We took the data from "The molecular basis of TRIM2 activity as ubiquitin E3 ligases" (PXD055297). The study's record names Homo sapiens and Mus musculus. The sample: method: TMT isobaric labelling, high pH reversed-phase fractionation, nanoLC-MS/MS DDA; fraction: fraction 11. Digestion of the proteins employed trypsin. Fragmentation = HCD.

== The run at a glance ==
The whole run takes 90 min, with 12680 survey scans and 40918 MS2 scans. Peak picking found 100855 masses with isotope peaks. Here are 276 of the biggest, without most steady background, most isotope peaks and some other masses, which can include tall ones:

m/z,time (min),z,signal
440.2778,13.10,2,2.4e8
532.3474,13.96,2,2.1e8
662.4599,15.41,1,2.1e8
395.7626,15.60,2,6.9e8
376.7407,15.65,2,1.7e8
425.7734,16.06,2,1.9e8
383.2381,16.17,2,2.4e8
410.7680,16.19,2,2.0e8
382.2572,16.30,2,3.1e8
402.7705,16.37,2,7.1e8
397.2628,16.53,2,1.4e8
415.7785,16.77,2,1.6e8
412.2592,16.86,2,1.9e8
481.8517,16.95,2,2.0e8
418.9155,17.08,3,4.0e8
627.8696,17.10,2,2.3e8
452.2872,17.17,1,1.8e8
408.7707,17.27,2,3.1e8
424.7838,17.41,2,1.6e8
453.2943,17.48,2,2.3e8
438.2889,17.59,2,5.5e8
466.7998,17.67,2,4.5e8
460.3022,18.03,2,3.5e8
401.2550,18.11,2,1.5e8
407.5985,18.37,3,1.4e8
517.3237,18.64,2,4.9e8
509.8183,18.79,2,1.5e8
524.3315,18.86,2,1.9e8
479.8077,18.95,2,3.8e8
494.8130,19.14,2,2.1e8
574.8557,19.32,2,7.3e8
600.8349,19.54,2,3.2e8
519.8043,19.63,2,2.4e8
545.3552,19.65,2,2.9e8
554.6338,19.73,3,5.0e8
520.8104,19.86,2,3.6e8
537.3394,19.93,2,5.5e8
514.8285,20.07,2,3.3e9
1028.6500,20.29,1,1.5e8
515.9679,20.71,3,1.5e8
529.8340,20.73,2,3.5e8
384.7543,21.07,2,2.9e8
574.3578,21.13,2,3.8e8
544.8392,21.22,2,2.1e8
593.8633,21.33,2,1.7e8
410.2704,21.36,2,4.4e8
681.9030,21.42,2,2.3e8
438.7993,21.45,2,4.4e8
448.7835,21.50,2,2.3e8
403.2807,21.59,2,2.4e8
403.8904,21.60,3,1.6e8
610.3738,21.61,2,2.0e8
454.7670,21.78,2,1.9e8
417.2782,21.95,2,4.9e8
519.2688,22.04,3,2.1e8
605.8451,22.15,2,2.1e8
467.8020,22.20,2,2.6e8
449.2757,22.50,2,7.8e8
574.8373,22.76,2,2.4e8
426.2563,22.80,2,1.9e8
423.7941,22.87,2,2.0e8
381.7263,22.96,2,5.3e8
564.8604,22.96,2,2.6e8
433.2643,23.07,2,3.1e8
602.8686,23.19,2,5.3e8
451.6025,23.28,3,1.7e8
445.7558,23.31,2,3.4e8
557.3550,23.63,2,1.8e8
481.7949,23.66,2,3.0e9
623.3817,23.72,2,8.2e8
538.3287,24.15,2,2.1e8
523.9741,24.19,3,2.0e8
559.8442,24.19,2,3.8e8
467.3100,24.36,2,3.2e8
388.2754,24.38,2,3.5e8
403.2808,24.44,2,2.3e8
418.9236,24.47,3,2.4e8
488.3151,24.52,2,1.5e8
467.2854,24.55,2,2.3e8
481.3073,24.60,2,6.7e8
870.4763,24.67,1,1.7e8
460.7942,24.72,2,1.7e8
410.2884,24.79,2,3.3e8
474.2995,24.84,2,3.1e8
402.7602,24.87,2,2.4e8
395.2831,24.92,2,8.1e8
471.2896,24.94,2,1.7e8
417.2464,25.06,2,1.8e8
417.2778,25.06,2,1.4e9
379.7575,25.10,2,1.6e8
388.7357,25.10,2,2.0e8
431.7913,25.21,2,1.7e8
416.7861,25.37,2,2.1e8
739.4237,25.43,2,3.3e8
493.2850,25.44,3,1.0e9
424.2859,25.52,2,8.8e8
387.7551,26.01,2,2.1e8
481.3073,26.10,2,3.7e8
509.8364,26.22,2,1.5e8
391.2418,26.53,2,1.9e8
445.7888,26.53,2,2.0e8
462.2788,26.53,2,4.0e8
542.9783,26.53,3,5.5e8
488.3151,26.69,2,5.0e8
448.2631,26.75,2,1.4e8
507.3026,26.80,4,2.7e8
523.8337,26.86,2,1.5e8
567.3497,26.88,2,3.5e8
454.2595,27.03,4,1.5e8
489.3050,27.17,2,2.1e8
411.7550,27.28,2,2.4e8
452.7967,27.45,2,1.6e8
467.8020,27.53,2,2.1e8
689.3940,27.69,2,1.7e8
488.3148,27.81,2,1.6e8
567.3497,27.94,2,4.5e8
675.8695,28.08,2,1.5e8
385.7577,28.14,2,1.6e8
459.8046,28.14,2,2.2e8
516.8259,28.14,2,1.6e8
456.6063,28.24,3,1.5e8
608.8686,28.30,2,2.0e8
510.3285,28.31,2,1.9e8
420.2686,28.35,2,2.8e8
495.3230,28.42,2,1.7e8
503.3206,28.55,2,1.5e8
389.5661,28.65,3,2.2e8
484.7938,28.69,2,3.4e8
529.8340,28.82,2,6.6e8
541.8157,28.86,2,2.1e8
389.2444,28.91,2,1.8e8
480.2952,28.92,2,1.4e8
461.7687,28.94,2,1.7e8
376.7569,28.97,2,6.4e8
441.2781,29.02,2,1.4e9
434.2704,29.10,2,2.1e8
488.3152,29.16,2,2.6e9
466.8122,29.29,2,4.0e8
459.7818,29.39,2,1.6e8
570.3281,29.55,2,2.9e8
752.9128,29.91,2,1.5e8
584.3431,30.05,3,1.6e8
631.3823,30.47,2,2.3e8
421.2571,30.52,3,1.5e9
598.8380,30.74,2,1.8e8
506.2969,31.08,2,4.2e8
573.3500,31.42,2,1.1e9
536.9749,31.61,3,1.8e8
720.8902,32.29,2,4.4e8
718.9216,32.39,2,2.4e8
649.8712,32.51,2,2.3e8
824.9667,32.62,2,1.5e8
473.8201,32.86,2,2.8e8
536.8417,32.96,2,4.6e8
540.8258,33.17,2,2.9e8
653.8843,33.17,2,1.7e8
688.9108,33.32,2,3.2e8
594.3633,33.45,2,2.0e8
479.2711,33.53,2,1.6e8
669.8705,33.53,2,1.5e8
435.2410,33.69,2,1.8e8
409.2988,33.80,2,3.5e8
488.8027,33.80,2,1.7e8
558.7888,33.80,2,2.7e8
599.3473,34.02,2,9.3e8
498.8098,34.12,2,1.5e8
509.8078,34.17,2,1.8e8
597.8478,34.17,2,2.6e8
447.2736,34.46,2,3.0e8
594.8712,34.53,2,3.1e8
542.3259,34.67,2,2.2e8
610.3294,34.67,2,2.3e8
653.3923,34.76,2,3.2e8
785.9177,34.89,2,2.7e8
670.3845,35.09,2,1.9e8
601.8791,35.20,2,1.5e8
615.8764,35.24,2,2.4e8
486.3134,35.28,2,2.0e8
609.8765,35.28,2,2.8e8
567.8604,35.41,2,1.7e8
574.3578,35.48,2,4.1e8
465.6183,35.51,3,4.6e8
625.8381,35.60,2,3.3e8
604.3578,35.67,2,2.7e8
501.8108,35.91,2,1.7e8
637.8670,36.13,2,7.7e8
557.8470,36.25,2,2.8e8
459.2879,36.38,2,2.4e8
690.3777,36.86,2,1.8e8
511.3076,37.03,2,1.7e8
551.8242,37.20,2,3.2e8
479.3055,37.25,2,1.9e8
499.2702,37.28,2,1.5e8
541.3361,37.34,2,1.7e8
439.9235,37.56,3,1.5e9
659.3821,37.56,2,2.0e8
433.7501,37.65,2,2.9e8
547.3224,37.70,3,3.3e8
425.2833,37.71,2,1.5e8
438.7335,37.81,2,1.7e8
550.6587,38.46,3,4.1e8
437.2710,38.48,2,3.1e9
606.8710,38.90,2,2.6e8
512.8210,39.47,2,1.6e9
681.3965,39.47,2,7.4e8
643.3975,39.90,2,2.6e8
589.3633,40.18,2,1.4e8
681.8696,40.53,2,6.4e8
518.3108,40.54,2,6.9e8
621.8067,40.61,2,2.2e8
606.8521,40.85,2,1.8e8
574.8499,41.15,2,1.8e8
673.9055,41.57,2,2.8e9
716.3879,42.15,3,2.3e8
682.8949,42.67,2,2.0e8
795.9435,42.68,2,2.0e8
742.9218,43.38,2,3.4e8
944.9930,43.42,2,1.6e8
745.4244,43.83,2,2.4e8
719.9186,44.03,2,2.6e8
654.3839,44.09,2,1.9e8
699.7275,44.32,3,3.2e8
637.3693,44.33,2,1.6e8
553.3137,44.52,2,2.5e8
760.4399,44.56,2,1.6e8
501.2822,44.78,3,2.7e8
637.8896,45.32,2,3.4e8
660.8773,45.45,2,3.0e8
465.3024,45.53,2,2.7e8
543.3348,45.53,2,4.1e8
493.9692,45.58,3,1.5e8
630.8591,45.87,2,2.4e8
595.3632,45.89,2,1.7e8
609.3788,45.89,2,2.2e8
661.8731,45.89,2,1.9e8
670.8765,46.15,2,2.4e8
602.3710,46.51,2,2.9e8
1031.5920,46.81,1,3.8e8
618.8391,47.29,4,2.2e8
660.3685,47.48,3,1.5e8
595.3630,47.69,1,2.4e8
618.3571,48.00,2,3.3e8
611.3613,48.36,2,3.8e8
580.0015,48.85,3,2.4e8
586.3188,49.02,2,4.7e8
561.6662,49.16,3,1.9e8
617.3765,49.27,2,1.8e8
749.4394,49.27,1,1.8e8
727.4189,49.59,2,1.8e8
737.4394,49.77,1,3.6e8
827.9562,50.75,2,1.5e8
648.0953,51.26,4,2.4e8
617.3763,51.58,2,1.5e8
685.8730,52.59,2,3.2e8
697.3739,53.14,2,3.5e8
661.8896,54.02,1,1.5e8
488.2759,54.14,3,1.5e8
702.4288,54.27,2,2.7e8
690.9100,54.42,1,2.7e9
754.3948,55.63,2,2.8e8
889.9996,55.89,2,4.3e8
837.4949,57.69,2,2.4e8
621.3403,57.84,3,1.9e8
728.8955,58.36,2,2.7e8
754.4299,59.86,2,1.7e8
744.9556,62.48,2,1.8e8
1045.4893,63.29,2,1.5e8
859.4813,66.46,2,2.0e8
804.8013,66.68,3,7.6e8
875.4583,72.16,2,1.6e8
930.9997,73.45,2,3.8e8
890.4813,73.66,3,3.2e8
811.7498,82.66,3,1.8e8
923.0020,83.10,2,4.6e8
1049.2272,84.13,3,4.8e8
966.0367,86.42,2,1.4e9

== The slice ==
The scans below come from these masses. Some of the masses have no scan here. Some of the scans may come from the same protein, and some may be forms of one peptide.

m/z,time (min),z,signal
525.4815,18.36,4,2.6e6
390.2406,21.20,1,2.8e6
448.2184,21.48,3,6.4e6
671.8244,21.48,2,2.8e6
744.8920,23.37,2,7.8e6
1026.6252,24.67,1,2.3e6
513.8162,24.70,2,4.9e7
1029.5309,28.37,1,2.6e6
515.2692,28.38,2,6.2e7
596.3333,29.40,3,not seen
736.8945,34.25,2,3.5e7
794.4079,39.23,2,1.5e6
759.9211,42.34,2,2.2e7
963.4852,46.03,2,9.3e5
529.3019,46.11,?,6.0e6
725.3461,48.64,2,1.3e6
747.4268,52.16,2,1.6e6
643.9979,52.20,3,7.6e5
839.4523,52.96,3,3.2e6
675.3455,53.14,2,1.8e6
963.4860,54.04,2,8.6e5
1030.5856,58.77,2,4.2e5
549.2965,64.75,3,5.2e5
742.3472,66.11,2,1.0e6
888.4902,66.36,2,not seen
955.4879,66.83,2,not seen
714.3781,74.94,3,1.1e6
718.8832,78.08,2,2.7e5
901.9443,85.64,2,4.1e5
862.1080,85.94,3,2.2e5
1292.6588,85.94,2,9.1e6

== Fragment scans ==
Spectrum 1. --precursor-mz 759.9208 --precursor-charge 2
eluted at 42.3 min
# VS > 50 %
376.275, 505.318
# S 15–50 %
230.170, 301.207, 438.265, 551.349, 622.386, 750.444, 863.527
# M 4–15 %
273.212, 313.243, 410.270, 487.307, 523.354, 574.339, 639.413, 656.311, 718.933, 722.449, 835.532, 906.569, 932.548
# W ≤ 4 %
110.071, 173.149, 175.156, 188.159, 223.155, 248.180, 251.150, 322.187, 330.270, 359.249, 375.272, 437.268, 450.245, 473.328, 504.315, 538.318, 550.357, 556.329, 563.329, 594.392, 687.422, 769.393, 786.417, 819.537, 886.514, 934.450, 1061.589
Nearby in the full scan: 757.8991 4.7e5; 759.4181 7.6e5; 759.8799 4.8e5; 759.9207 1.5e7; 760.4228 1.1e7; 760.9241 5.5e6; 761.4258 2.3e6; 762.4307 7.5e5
Fragment assignments:
505.318 y2
376.275 y1
438.265 b2
230.170 intact tag
551.349 b3
750.444 b5
863.527 b6
622.386 b4
301.207 b1
487.307 y2-H2O
523.354 a3
410.270 a2
273.212 a1
656.311 y3
722.449 a5
835.532 a6
251.150 internal HI
223.155 internal HI-CO
594.392 a4
450.245 internal HIAQ
110.071 immonium H
359.249 y1-NH3
322.187 internal HIA
769.393 y4
Plausible peptides:
- (tmt)-AHIAQLC(triox)EK(tmt) [high]

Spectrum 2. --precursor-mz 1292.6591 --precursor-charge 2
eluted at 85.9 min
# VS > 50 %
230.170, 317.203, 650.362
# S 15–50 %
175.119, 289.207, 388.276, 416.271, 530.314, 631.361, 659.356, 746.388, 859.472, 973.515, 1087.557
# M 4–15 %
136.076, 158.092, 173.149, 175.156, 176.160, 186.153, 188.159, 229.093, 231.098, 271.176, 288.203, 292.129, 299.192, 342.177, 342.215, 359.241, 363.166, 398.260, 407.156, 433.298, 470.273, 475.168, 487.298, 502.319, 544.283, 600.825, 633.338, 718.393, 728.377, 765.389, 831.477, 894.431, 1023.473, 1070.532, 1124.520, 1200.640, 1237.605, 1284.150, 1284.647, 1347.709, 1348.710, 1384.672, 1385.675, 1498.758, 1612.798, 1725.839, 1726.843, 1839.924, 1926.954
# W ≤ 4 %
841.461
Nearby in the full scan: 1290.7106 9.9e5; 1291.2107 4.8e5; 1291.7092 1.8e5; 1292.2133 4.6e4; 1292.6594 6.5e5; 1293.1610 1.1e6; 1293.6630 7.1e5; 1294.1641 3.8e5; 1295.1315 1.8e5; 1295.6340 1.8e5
Fragment assignments:
650.362 y5
317.203 b1
230.170 intact tag
659.356 b4
175.119 y1
530.314 b3
746.388 b5
416.271 b2
388.276 a2
289.207 a1
631.361 a4
1087.557 b8
973.515 b7
859.472 b6
1284.647 precursor-NH3++ 13C
765.389 y6
1124.520 y9
1385.675 y11 13C
894.431 y7
718.393 a5
1200.640 b9
359.241 y3
292.129 internal YQ
502.319 a3
1384.672 y11
363.166 internal YQA
728.377 b5-H2O
831.477 a6
288.203 y2
158.092 y1-NH3
1237.605 y10
271.176 y2-NH3
487.298 y4
475.168 internal TEED
1348.710 b10 13C
136.076 immonium Y
342.177 internal LNN
1347.709 b10
231.098 internal TE
342.215 y3-NH3
229.093 internal NN
1284.150 precursor-NH3++
398.260 b2-H2O
407.156 internal DYQ
1023.473 y8
633.338 y5-NH3
1725.839 y14
470.273 y4-NH3
1070.532 b8-NH3
841.461 b6-H2O
Plausible peptides:
- (tmt)-SVNESLNNLFITEEDYQALR [very high]

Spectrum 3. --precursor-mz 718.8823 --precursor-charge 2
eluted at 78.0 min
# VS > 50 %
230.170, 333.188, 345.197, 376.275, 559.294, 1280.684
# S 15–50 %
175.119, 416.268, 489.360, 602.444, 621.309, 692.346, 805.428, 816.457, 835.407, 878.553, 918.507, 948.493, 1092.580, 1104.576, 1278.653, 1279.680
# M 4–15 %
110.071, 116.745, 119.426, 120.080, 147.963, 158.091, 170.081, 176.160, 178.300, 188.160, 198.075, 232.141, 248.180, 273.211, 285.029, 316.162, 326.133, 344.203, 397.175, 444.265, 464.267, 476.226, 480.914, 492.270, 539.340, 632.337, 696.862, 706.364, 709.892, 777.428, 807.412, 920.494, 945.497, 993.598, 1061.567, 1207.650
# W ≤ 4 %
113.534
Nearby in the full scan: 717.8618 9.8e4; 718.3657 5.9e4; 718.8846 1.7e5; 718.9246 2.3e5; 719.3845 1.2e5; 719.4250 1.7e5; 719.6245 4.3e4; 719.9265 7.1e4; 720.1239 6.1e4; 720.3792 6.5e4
Fragment assignments:
333.188 y3
345.197 b1
230.170 intact tag
692.346 b4
805.428 b5
621.309 b3
175.119 y1
1104.576 b8
918.507 b6
816.457 y8
492.270 b2
945.497 y9
158.091 y1-NH3
120.080 immonium F
632.337 y6
316.162 y3-NH3
232.141 y2
464.267 a2
Plausible peptides:
- (tmt)-DFEALLADTGR [very high]
Probable co-eluting peptide: (tmt)-DVDFELIK(tmt), charge 2, m/z 718.92; its peaks: y1 376.275, b2 444.265, y2 489.360, b3 559.294, y3 602.444, b4 706.364, b5 835.407, y5 878.553, b6 948.493, b7 1061.567

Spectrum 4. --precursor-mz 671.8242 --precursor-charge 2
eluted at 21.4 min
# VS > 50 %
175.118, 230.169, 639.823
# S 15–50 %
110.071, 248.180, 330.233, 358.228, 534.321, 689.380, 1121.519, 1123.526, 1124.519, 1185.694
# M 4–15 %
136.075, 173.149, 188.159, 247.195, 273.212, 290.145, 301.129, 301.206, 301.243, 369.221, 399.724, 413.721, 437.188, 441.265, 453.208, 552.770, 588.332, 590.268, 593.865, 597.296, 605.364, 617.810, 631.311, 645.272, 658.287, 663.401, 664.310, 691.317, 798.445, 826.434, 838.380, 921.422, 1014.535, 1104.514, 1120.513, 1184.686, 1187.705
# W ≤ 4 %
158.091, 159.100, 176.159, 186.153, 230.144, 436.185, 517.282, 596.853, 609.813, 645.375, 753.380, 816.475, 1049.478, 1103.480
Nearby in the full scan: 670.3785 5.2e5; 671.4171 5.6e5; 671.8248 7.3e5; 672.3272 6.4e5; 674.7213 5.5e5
Fragment assignments:
639.823 precursor-CH4SO++
230.169 intact tag
175.118 y1
330.233 a1
689.380 b4-CH4SO
358.228 b1
110.071 immonium H
921.422 y7-CH4SO
590.268 y4
441.265 b2-CH4SO
588.332 b3-CH4SO
453.208 y3
838.380 y6
691.317 y5
290.145 y2
136.075 immonium Y
826.434 b5-CH4SO
158.091 y1-NH3
753.380 b4
436.185 y3-NH3
Plausible peptides:
- (tmt)-QM(ox)FTHYDR [very high]

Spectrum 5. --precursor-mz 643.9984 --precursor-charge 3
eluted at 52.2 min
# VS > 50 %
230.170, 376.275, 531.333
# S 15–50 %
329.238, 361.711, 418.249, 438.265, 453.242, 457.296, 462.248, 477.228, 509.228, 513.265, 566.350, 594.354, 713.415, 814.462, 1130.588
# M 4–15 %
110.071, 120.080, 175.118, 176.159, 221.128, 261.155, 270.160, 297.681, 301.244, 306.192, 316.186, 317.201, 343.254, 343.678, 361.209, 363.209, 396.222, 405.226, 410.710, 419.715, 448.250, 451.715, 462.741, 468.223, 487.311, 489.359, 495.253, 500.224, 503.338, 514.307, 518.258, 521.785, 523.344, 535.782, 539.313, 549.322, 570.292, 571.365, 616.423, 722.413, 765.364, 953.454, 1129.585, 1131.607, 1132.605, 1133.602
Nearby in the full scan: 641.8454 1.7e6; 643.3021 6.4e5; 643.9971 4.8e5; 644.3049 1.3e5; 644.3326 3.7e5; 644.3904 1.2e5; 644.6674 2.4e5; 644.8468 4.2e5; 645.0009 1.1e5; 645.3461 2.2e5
Fragment assignments:
230.170 intact tag
376.275 y1
566.350 y2
509.228 b7++
814.462 y4
713.415 y3
438.265 b2
120.080 immonium F
110.071 immonium H
451.715 b6++
343.678 b4++
549.322 y2-NH3
261.155 b3-H2O++
539.313 b3
953.454 b7-CH4SO
500.224 b7-H2O++
270.160 b3++
Plausible peptides:
- (tmt)-AHTM(ox)TDDVTFW(kyn)K(tmt) [high]

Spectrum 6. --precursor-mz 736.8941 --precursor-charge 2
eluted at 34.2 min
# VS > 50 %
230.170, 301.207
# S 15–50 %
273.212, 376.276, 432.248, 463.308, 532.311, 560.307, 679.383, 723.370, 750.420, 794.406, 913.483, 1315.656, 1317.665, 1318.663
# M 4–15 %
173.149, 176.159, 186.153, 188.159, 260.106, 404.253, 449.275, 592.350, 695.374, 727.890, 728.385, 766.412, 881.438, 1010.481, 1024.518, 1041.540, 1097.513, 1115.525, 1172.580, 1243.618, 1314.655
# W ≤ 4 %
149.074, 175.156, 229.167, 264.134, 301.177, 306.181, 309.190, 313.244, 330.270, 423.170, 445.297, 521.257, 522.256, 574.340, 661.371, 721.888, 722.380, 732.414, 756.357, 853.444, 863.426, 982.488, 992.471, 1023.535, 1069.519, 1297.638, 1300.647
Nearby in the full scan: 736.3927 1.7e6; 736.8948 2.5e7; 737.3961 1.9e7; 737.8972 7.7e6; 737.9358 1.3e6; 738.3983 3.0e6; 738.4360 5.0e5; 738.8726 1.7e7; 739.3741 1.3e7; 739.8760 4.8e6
Fragment assignments:
230.170 intact tag
301.207 b1
560.307 b3
432.248 b2
463.308 y2
679.383 y4
750.420 y5
273.212 a1
723.370 b4
913.483 y6
794.406 b5
376.276 y1
532.311 a3
695.374 a4
404.253 a2
1010.481 b7
1172.580 y8
592.350 y3
881.438 b6
1041.540 y7
728.385 precursor-NH3++
260.106 internal MQ
727.890 precursor-H2O++
766.412 a5
1024.518 y7-NH3
1097.513 b8
982.488 a7
423.170 internal MQY
853.444 a6
992.471 b7-H2O
574.340 y3-H2O
661.371 y4-H2O
1023.535 y7-H2O
863.426 b6-H2O
732.414 y5-H2O
445.297 y2-H2O
1069.519 a8
Plausible peptides:
- (tmt)-AMQYASESK(tmt) [very high]

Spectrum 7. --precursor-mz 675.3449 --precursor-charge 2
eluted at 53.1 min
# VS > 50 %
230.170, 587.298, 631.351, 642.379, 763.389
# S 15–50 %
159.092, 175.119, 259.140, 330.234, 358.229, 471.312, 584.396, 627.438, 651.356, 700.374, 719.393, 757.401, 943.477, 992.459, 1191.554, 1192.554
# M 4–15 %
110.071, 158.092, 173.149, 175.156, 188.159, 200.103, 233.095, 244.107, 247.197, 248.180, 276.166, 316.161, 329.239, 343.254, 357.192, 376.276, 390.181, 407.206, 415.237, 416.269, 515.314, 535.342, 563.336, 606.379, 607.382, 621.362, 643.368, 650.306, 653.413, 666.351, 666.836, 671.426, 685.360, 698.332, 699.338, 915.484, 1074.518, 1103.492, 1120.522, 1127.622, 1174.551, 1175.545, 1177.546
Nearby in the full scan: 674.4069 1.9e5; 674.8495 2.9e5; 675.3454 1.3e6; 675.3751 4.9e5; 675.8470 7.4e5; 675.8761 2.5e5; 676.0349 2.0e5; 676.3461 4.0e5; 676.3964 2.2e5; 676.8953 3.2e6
Fragment assignments:
230.170 intact tag
763.389 y6
587.298 b4
175.119 y1
358.229 b1
757.401 b6
159.092 immonium W
330.234 a1
992.459 y9
700.374 b5
943.477 b7
259.140 y2-NH3
915.484 a7
666.836 precursor-NH3++
390.181 y3-NH3
158.092 y1-NH3
650.306 y5
276.166 y2
1074.518 b8
244.107 internal GW
357.192 internal LGW
407.206 y3
233.095 internal MT
Plausible peptides:
- (tmt)-QGGDLGWMTR [very high]

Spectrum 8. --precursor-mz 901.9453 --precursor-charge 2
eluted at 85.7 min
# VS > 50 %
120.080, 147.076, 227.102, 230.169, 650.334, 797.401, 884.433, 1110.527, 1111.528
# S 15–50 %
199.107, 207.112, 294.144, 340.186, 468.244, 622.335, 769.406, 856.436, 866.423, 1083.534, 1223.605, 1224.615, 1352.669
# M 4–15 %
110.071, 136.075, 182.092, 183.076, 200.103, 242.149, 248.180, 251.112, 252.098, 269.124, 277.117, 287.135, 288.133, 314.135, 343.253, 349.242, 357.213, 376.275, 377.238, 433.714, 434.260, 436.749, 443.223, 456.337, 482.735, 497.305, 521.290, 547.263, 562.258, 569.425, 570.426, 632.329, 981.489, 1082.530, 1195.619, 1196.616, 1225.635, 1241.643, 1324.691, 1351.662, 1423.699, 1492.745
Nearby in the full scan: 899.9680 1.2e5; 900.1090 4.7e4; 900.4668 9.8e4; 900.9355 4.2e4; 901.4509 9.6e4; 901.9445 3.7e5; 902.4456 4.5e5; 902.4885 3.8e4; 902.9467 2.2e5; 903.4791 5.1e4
Fragment assignments:
884.433 b6
147.076 y1
1110.527 b8
650.334 b4
227.102 internal PE
797.401 b5
120.080 immonium F
230.169 intact tag
294.144 y2
866.423 b6-H2O
856.436 a6
769.406 a5
340.186 internal PEL
468.244 internal PELQ
1223.605 b9
622.335 a4
199.107 internal PE-CO
242.149 internal LQ
377.238 b1
1196.616 a9 13C
269.124 internal QAS-H2O
1082.530 a8
521.290 b3
200.103 internal QA
1195.619 a9
277.117 y2-NH3
434.260 b2
314.135 internal SPE
1351.662 b10
632.329 b4-H2O
349.242 a1
287.135 internal QAS
562.258 y5-H2O
981.489 b7
Plausible peptides:
- (tmt)-FGSEFSPELQASFQ [very high]

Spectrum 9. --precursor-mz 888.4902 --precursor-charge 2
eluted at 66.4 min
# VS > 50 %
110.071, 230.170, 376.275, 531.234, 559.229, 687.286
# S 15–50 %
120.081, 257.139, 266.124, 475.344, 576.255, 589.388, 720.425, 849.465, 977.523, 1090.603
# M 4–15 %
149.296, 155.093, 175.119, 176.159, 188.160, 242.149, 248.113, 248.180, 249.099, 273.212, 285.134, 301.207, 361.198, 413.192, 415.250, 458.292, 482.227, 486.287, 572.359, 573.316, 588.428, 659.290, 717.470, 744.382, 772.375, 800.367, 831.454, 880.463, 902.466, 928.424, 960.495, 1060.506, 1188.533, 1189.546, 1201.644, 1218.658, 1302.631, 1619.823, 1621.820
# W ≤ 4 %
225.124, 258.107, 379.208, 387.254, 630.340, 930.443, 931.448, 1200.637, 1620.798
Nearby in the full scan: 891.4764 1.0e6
Fragment assignments:
230.170 intact tag
376.275 y1
475.344 y2
415.250 b2
301.207 b1
273.212 a1
744.382 b6
458.292 a3
486.287 b3
588.428 y3
573.316 b4
717.470 y4
387.254 a2
630.340 b5
Plausible peptides:
- (tmt)-ANASGNWEELVK(tmt) [very high]

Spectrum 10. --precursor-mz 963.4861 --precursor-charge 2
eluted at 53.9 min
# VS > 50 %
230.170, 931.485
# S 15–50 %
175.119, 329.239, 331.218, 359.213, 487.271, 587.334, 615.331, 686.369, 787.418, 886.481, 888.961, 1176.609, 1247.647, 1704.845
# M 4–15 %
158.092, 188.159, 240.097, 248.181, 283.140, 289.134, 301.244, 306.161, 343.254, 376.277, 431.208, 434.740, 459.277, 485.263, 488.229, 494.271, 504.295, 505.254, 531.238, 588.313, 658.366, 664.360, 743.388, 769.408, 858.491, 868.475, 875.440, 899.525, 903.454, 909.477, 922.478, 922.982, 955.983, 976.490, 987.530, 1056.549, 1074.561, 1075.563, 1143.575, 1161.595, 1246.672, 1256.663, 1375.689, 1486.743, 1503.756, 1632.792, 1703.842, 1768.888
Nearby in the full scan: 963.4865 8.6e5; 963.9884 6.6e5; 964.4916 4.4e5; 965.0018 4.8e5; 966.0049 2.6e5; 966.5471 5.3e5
Fragment assignments:
230.170 intact tag
931.485 precursor-CH4SO++
359.213 b1
487.271 b2
615.331 b3
787.418 b5
686.369 b4
175.119 y1
331.218 a1
1247.647 y12-CH4SO
886.481 b6
1176.609 y11-CH4SO
587.334 a3
1503.756 y14-CH4SO
976.490 y9-CH4SO
987.530 b7
459.277 a2
1075.563 y10-CH4SO
1161.595 b9
1143.575 b9-H2O
769.408 b5-H2O
505.254 y4
488.229 y4-NH3
289.134 y2-NH3
1074.561 b8
868.475 b6-H2O
306.161 y2
858.491 a6
1256.663 b10-H2O
158.092 y1-NH3
875.440 y8-CH4SO
1056.549 b8-H2O
Plausible peptides:
- (tmt)-EQQATVTSSIM(ox)QAMR [very high]

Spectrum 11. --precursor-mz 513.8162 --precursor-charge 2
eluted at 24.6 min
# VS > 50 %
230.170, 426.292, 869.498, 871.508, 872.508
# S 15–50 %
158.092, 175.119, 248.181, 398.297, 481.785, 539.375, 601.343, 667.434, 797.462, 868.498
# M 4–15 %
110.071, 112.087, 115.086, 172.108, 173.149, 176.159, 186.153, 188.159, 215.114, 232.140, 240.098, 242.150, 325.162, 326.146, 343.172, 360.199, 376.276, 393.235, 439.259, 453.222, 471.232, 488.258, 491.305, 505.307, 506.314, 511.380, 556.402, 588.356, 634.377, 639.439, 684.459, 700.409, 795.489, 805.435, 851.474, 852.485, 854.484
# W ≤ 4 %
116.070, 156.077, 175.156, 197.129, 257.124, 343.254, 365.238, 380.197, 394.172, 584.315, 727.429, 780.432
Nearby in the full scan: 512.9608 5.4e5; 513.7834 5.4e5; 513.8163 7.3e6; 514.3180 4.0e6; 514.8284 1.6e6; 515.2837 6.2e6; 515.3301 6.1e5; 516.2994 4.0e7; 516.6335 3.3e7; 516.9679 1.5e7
Fragment assignments:
230.170 intact tag
426.292 b2
539.375 b3
175.119 y1
667.434 b4
158.092 y1-NH3
398.297 a2
601.343 y5
700.409 y6
215.114 y2-NH3
795.489 b5
488.258 y4
232.140 y2
511.380 a3
343.172 y3-NH3
360.199 y3
112.087 immonium R-NH3
505.307 precursor-NH3++
639.439 a4
471.232 y4-NH3
584.315 y5-NH3
Plausible peptides:
- (tmt)-PVLQQGR [very high]

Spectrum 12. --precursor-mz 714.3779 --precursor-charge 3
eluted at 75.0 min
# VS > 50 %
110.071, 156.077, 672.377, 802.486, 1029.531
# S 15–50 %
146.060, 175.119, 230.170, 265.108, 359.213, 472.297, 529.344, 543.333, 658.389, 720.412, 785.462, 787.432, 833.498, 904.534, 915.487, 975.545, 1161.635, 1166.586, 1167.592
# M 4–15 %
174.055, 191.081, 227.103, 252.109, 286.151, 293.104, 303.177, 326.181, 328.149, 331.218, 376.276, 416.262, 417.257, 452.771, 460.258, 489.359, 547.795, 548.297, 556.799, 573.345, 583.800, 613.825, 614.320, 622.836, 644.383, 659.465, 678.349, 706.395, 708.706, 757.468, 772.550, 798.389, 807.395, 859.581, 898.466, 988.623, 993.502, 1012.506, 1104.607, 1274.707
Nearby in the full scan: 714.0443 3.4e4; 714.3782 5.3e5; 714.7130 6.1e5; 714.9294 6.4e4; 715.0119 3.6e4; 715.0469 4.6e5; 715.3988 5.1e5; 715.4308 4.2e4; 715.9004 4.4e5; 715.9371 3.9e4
Fragment assignments:
672.377 b4
110.071 immonium H
1029.531 y8
543.333 b3
785.462 b5
915.487 y7
1167.592 y9 13C
787.432 y6
1166.586 y9
658.389 y5
175.119 y1
359.213 b1
472.297 b2
529.344 y4
230.170 intact tag
583.800 y9++
1012.506 y8-NH3
548.297 b7-H2O++ 13C
708.706 precursor-NH3+++
644.383 a4
547.795 b7-H2O++
252.109 internal HN
613.825 b8++
898.466 y7-NH3
416.262 y3
303.177 y2
556.799 b7++
286.151 y2-NH3
331.218 a1
757.468 a5
Plausible peptides:
- (tmt)-ELAELW(kyn)HNQEELLQR [high]

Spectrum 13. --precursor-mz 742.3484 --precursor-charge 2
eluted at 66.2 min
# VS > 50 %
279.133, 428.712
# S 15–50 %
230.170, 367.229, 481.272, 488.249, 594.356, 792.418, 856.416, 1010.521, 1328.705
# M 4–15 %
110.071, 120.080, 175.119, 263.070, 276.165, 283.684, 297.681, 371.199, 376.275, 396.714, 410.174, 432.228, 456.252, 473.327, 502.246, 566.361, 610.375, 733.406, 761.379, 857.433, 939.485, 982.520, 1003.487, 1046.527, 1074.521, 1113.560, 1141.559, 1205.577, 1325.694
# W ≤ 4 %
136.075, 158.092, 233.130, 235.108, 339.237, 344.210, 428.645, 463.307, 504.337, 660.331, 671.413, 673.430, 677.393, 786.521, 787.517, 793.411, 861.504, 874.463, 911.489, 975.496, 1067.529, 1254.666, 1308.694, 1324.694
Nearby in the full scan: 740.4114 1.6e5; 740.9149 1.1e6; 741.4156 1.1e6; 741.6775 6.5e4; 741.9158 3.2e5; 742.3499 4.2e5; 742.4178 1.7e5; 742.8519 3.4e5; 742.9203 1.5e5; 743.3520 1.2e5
Fragment assignments:
279.133 y2
428.712 b5++
230.170 intact tag
1010.521 b7-CH4SO
792.418 b5-CH4SO
856.416 b5
367.229 b1
594.356 b3
481.272 b2
939.485 b6-CH4SO
1074.521 b7
1003.487 b6
566.361 a3
1141.559 b8-CH4SO
120.080 immonium F
110.071 immonium H
502.246 b6++
263.070 internal M(ox)D
1046.527 a7
410.174 y3
339.237 a1
136.075 immonium Y
975.496 a6
677.393 b4-CH4SO
Plausible peptides:
- (tmt)-HNIM(ox)DFAMPY [very high]

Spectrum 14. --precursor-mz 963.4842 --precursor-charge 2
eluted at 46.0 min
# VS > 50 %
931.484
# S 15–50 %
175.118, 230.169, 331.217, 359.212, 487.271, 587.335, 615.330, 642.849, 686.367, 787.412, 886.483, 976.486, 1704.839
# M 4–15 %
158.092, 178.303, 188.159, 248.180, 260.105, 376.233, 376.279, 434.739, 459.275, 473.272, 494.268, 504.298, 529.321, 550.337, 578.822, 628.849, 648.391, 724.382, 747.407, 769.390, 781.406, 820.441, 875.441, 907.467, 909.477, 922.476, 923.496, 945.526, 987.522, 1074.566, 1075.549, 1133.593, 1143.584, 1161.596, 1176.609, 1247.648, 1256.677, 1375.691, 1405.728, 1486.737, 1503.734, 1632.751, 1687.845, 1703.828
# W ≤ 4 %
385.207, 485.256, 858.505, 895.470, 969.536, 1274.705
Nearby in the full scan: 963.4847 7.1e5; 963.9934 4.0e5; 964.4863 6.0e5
The same precursor as scan 10, but 8 min earlier. A modification may sit on another residue here, which would move the fragments between the two sites. Shared peaks include that scan's b3, b4, b5, b6, b7, b8, b9 and y1.
Fragment assignments:
931.484 precursor-CH4SO++
230.169 intact tag
359.212 b1
615.330 b3
175.118 y1
331.217 a1
787.412 b5
487.271 b2
587.335 a3
686.367 b4
886.483 b6
976.486 y9-CH4SO
1176.609 y11-CH4SO
1247.648 y12-CH4SO
1375.691 y13-CH4SO
1143.584 b9-H2O
875.441 y8-CH4SO
1161.596 b9
459.275 a2
1075.549 y10-CH4SO
1405.728 b11
987.522 b7
1133.593 a9
1256.677 b10-H2O
1687.845 b14-CH4SO
1074.566 b8
158.092 y1-NH3
Plausible peptides:
- (tmt)-EQQATVTSSIMQAM(ox)R [low]
- (tmt)-EQQATVTSSIM(ox)QAMR [low]

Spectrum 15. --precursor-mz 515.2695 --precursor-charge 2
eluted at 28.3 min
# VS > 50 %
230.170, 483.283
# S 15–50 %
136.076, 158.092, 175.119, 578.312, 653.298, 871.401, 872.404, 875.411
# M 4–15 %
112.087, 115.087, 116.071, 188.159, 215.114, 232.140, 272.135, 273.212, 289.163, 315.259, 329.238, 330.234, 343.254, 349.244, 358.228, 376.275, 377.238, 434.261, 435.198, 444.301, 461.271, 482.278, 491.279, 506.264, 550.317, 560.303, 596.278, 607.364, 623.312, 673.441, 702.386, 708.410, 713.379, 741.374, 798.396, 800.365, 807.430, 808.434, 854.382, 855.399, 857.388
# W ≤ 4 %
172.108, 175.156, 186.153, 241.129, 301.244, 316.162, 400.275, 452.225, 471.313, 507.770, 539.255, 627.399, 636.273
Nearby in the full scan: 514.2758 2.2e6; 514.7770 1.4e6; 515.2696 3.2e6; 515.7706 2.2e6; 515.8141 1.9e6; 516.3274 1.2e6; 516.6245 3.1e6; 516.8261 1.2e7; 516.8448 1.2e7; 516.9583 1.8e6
Fragment assignments:
230.170 intact tag
175.119 y1
578.312 b4
158.092 y1-NH3
653.298 y7
136.076 immonium Y
272.135 y3-NH3
798.396 b6
713.379 a5
215.114 y2-NH3
550.317 a4
377.238 b1
349.244 a1
491.279 b3
741.374 b5
232.140 y2
112.087 immonium R-NH3
506.264 precursor-H2O++
435.198 y4-NH3
560.303 b4-H2O
596.278 y6
289.163 y3
434.261 b2
452.225 y4
636.273 y7-NH3
539.255 y5
Plausible peptides:
- (tmt)-FGGSYGGR [very high]

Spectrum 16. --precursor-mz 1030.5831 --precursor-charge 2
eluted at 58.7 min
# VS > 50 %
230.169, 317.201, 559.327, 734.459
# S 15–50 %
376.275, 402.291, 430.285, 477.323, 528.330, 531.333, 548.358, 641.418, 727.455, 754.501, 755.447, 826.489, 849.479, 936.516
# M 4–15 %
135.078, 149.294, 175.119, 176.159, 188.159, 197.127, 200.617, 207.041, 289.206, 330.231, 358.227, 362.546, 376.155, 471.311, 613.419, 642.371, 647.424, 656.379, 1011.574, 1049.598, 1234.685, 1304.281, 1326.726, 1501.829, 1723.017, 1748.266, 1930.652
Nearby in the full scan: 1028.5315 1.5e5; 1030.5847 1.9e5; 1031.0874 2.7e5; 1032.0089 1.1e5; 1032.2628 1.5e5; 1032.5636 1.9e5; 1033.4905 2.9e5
Fragment assignments:
230.169 intact tag
559.327 b3
734.459 y5
317.201 b1
376.275 y1
430.285 b2
531.333 a3
477.323 y2
548.358 y3
755.447 b5
936.516 y7
849.479 y6
402.291 a2
826.489 b6
727.455 a5
647.424 y4
1501.829 y13
656.379 b4
289.206 a1
1011.574 b8
1049.598 y8
1234.685 y10
197.127 internal PV
Plausible peptides:
- (tmt)-SLEPVAGQLSN(deam)SVATK(tmt) [very high]

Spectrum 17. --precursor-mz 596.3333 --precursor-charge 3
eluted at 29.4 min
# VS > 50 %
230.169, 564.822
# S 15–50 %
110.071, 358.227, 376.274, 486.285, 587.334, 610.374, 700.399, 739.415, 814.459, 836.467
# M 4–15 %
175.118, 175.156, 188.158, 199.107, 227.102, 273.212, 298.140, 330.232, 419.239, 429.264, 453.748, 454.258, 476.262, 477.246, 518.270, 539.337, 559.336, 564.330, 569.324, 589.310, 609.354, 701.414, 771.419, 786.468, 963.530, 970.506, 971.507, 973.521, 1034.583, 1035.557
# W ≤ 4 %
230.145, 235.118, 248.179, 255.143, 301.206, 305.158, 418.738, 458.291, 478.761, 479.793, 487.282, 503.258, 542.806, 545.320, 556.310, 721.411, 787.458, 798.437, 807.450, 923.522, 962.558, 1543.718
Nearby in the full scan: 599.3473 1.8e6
Fragment assignments:
230.169 intact tag
110.071 immonium H
358.227 b1
376.274 y1
610.374 y3
814.459 b5
836.467 y5
739.415 y4
587.334 b3
486.285 b2
330.232 a1
199.107 internal PE-CO
539.337 y2
227.102 internal PE
973.521 y6
589.310 b8++
298.140 internal PEA
786.468 a5
559.336 a3
476.262 b6++
569.324 b3-H2O
235.118 internal HP
418.738 y5++
721.411 y4-H2O
458.291 a2
Plausible peptides:
- (tmt)-QQTLNHPEAYK(tmt) [very high]

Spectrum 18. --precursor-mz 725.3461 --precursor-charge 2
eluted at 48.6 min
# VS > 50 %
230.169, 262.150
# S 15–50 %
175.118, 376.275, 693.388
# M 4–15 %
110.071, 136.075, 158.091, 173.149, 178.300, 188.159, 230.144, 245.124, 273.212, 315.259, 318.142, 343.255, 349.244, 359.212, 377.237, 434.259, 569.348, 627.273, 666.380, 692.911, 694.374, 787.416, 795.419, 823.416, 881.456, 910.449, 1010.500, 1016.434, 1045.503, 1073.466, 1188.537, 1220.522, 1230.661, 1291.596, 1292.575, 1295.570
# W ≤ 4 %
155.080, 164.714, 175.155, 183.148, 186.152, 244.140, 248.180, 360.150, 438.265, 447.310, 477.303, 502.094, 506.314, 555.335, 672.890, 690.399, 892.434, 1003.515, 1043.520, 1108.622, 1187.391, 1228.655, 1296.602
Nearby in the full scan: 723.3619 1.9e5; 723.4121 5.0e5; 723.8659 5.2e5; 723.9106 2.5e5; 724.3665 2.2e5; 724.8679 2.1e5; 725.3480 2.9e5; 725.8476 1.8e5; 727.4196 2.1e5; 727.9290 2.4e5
Fragment assignments:
230.169 intact tag
262.150 y2
175.118 y1
1188.537 b8
377.237 b1
823.416 b5
434.259 b2
349.244 a1
136.075 immonium Y
910.449 b6
245.124 y2-NH3
158.091 y1-NH3
694.374 b4
627.273 y5
795.419 a5
666.380 a4
1016.434 y8
318.142 internal GPY
892.434 b6-H2O
360.150 y3-NH3
155.080 internal GP
244.140 y2-H2O
Plausible peptides:
- (tmt)-FGPYESYDSR [very high]

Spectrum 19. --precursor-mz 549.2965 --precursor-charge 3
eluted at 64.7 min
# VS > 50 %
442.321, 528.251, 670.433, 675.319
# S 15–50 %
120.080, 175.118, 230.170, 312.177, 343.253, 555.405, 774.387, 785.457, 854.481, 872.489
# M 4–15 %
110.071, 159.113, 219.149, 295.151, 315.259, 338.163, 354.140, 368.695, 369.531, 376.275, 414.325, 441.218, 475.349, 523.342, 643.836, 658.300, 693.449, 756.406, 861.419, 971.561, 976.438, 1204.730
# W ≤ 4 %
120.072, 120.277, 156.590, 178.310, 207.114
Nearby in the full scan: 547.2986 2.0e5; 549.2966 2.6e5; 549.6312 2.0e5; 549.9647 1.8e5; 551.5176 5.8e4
Fragment assignments:
675.319 y5
442.321 b2
528.251 y4
670.433 b4
120.080 immonium F
872.489 b6
785.457 b5
312.177 y2
343.253 b1
854.481 b6-H2O
555.405 b3
175.118 y1
774.387 y6
230.170 intact tag
338.163 y5++
315.259 a1
971.561 b7
295.151 y2-NH3
861.419 y7
441.218 y3
110.071 immonium H
976.438 y8
414.325 a2
354.140 internal SEH
156.590 y2++
Plausible peptides:
- (tmt)-IVLDN(deam)SVFSEHR [very high]

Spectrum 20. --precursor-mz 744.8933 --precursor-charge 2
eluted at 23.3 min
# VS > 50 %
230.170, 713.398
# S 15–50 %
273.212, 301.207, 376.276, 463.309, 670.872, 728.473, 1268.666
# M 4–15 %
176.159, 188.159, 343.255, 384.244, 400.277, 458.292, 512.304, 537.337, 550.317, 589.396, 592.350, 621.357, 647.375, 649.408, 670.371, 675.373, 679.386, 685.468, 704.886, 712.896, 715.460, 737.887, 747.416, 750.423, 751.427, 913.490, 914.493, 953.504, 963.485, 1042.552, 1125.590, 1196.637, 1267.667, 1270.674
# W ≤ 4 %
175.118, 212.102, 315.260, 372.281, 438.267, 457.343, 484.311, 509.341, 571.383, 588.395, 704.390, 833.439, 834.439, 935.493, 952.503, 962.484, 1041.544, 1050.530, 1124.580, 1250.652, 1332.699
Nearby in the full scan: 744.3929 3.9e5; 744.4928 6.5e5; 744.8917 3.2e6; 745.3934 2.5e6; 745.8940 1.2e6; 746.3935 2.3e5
Compared with scan 6, the neutral mass is about 16.00 Da heavier. The peaks in common include scan 6's b1, y1, y2, y3, y4, y5, y6 and y7.
Fragment assignments:
230.170 intact tag
301.207 b1
273.212 a1
376.276 y1
463.309 y2
512.304 b3-CH4SO
679.386 y4
384.244 b2-CH4SO
675.373 b4-CH4SO
750.423 y5
712.896 precursor-CH4SO++
592.350 y3
913.490 y6
1124.580 y8-CH4SO
1041.544 y7
962.484 b7-CH4SO
833.439 b6-CH4SO
Plausible peptides:
- (tmt)-AM(ox)QYASESK(tmt) [very high]

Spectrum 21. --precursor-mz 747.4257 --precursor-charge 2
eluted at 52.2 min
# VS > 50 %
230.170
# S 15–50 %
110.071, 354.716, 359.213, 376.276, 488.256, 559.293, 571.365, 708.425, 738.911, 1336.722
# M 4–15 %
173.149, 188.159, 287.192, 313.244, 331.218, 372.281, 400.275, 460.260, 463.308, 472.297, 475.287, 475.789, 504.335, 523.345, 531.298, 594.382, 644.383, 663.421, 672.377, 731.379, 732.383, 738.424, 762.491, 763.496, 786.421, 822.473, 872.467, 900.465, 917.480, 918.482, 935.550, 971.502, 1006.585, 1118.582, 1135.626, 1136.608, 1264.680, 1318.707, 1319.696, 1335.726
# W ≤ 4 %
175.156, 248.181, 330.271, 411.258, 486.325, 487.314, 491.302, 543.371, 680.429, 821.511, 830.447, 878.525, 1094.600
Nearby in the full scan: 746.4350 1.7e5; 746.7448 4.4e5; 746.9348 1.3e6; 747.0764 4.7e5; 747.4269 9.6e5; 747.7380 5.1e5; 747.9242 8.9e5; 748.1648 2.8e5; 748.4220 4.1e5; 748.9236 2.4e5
Fragment assignments:
230.170 intact tag
376.276 y1
708.425 y4
488.256 b2
359.213 b1
559.293 b3
738.911 precursor-NH3++
354.716 y4++
672.377 b4
971.502 b7
523.345 y2
822.473 y5
900.465 b6
331.218 a1
786.421 b5
594.382 y3
738.424 precursor-H2O++
1135.626 y8
460.260 a2
1006.585 y7
531.298 a3
935.550 y6
644.383 a4
872.467 a6
Plausible peptides:
- (tmt)-EEALNNAFK(tmt) [very high]
Probable co-eluting peptide: (tmt)-GLSEDVSISK(tmt), charge 2, m/z 746.93; its peaks: b2 400.275, y2 463.308, y4 663.421, b5 731.379, y5 762.491, b6 830.447, b7 917.480

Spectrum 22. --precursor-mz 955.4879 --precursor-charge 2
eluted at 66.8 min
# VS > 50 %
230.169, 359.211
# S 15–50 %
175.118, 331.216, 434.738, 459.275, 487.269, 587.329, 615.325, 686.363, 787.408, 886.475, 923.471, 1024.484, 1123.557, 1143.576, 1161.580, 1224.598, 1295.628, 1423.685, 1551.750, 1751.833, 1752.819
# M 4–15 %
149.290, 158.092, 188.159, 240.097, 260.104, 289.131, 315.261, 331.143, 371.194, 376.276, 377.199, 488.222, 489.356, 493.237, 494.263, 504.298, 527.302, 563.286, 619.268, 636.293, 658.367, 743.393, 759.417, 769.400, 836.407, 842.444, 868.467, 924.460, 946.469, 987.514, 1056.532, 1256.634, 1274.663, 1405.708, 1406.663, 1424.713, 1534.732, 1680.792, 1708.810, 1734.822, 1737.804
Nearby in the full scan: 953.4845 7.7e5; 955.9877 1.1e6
Against scan 10, the neutral mass is about 16.00 Da lighter. Shared peaks include that scan's b2, b3, b4, b5, b6, b7, b9 and y1.
Fragment assignments:
230.169 intact tag
359.211 b1
615.325 b3
487.269 b2
787.408 b5
175.118 y1
686.363 b4
1295.628 y12
331.216 a1
1024.484 y9
1224.598 y11
1143.576 b9-H2O
1551.750 y14
886.475 b6
587.329 a3
1123.557 y10
459.275 a2
1161.580 b9
1423.685 y13
289.131 y2-NH3
769.400 b5-H2O
1534.732 y14-NH3
636.293 y5
658.367 a4
946.469 precursor-H2O++
331.143 internal MQA
377.199 y3
836.407 y7
1406.663 y13-NH3
1274.663 b10
987.514 b7
868.467 b6-H2O
158.092 y1-NH3
1056.532 b8-H2O
759.417 a5
260.104 internal MQ
619.268 y5-NH3
1405.708 b11
488.222 y4-NH3
Plausible peptides:
- (tmt)-EQQATVTSSIMQAMR [very high]

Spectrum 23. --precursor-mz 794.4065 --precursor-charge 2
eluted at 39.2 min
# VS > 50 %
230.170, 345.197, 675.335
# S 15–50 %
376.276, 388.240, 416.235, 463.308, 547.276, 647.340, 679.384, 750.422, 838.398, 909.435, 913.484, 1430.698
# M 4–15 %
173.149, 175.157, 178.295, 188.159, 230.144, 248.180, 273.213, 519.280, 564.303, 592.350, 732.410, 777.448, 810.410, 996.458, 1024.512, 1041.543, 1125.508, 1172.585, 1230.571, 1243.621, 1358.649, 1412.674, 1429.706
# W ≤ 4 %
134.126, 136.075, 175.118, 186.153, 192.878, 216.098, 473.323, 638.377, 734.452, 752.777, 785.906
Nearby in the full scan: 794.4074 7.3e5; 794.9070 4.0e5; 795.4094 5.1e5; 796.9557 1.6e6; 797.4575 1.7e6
Compared with scan 6, the neutral mass is about 115.02 Da heavier. Shared peaks include that scan's y1, y2, y3, y4, y5, y6, y7 and y8. Shifted by that mass: that scan's b1 to 416.235 (b2 here), b2 to 547.276 (b3 here), b3 to 675.335 (b4 here), b4 to 838.398 (b5 here), b5 to 909.435 (b6 here).
Fragment assignments:
230.170 intact tag
345.197 b1
675.335 b4
416.235 b2
547.276 b3
463.308 y2
838.398 b5
750.422 y5
913.484 y6
376.276 y1
679.384 y4
909.435 b6
388.240 a2
647.340 a4
519.280 a3
592.350 y3
1041.543 y7
1243.621 y9
1125.508 b8
996.458 b7
1024.512 y7-NH3
732.410 y5-H2O
1172.585 y8
136.075 immonium Y
Plausible peptides:
- (tmt)-DAMQYASESK(tmt) [very high]

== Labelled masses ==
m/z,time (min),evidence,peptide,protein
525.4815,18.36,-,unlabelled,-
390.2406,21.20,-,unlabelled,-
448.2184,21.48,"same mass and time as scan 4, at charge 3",(tmt)-QM(ox)FTHYDR,Cltc
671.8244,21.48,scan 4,(tmt)-QM(ox)FTHYDR,Cltc
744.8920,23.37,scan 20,(tmt)-AM(ox)QYASESK(tmt),Cltc
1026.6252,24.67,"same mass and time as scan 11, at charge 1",(tmt)-PVLQQGR,Cltc
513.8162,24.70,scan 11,(tmt)-PVLQQGR,Cltc
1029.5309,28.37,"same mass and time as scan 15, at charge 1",(tmt)-FGGSYGGR,Znf326
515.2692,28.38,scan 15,(tmt)-FGGSYGGR,Znf326
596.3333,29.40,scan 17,(tmt)-QQTLNHPEAYK(tmt),Znf326
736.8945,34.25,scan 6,(tmt)-AMQYASESK(tmt),Cltc
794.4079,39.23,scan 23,(tmt)-DAMQYASESK(tmt),Cltc
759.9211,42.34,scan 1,(tmt)-AHIAQLC(triox)EK(tmt),Cltc (or a close relative)
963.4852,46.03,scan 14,(tmt)-EQQATVTSSIMQAM(ox)R (site uncertain),Edc4
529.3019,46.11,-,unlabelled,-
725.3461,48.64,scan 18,(tmt)-FGPYESYDSR,Znf326
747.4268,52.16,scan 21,(tmt)-EEALNNAFK(tmt),Asap2
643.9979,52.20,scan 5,(tmt)-AHTM(ox)TDDVTFW(kyn)K(tmt),Cltc
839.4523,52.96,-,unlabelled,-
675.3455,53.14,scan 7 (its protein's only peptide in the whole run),(tmt)-QGGDLGWMTR,Pin4 (rests on one peptide)
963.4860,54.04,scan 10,(tmt)-EQQATVTSSIM(ox)QAMR,Edc4
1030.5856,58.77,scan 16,(tmt)-SLEPVAGQLSN(deam)SVATK(tmt),Edc4
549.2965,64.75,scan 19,(tmt)-IVLDN(deam)SVFSEHR,Cltc (or a close relative)
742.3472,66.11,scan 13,(tmt)-HNIM(ox)DFAMPY,Cltc
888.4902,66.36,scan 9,(tmt)-ANASGNWEELVK(tmt),Cltc
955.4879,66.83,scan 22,(tmt)-EQQATVTSSIMQAMR,Edc4
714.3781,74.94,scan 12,(tmt)-ELAELW(kyn)HNQEELLQR,Edc4
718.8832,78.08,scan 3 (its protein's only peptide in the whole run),(tmt)-DFEALLADTGR,Parp16 (rests on one peptide)
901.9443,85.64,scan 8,(tmt)-FGSEFSPELQASFQ,"Hemoglobin fetal subunit beta (P02081) of Bos taurus (or a close relative), a contaminant"
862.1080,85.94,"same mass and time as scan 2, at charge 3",(tmt)-SVNESLNNLFITEEDYQALR,Cltc
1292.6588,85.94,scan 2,(tmt)-SVNESLNNLFITEEDYQALR,Cltc

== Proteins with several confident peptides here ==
- Scans 1, 2, 4, 5, 6, 9, 11, 13, 19, 20 and 23: 10 peptides of Clathrin heavy chain 1 (Cltc, Q68FD5). These scans cover residues 101-112, 438-444, 603-619, 1011-1022, 1144-1155, 1462-1481, 1536-1545 and 1589-1598 of its 1675 residues. 2 of the peptides could also come from a close relative.
- Scans 10, 12, 14, 16 and 22: 3 peptides of Enhancer of mRNA-decapping protein 4 (Edc4, Q3UJB9). These scans cover residues 965-979, 1063-1078 and 1238-1252 of its 1406 residues.
- Scans 15, 17 and 18: 3 peptides of DBIRD complex subunit ZNF326 (Znf326, O88291). These scans cover residues 71-80, 103-110 and 373-383 of its 580 residues.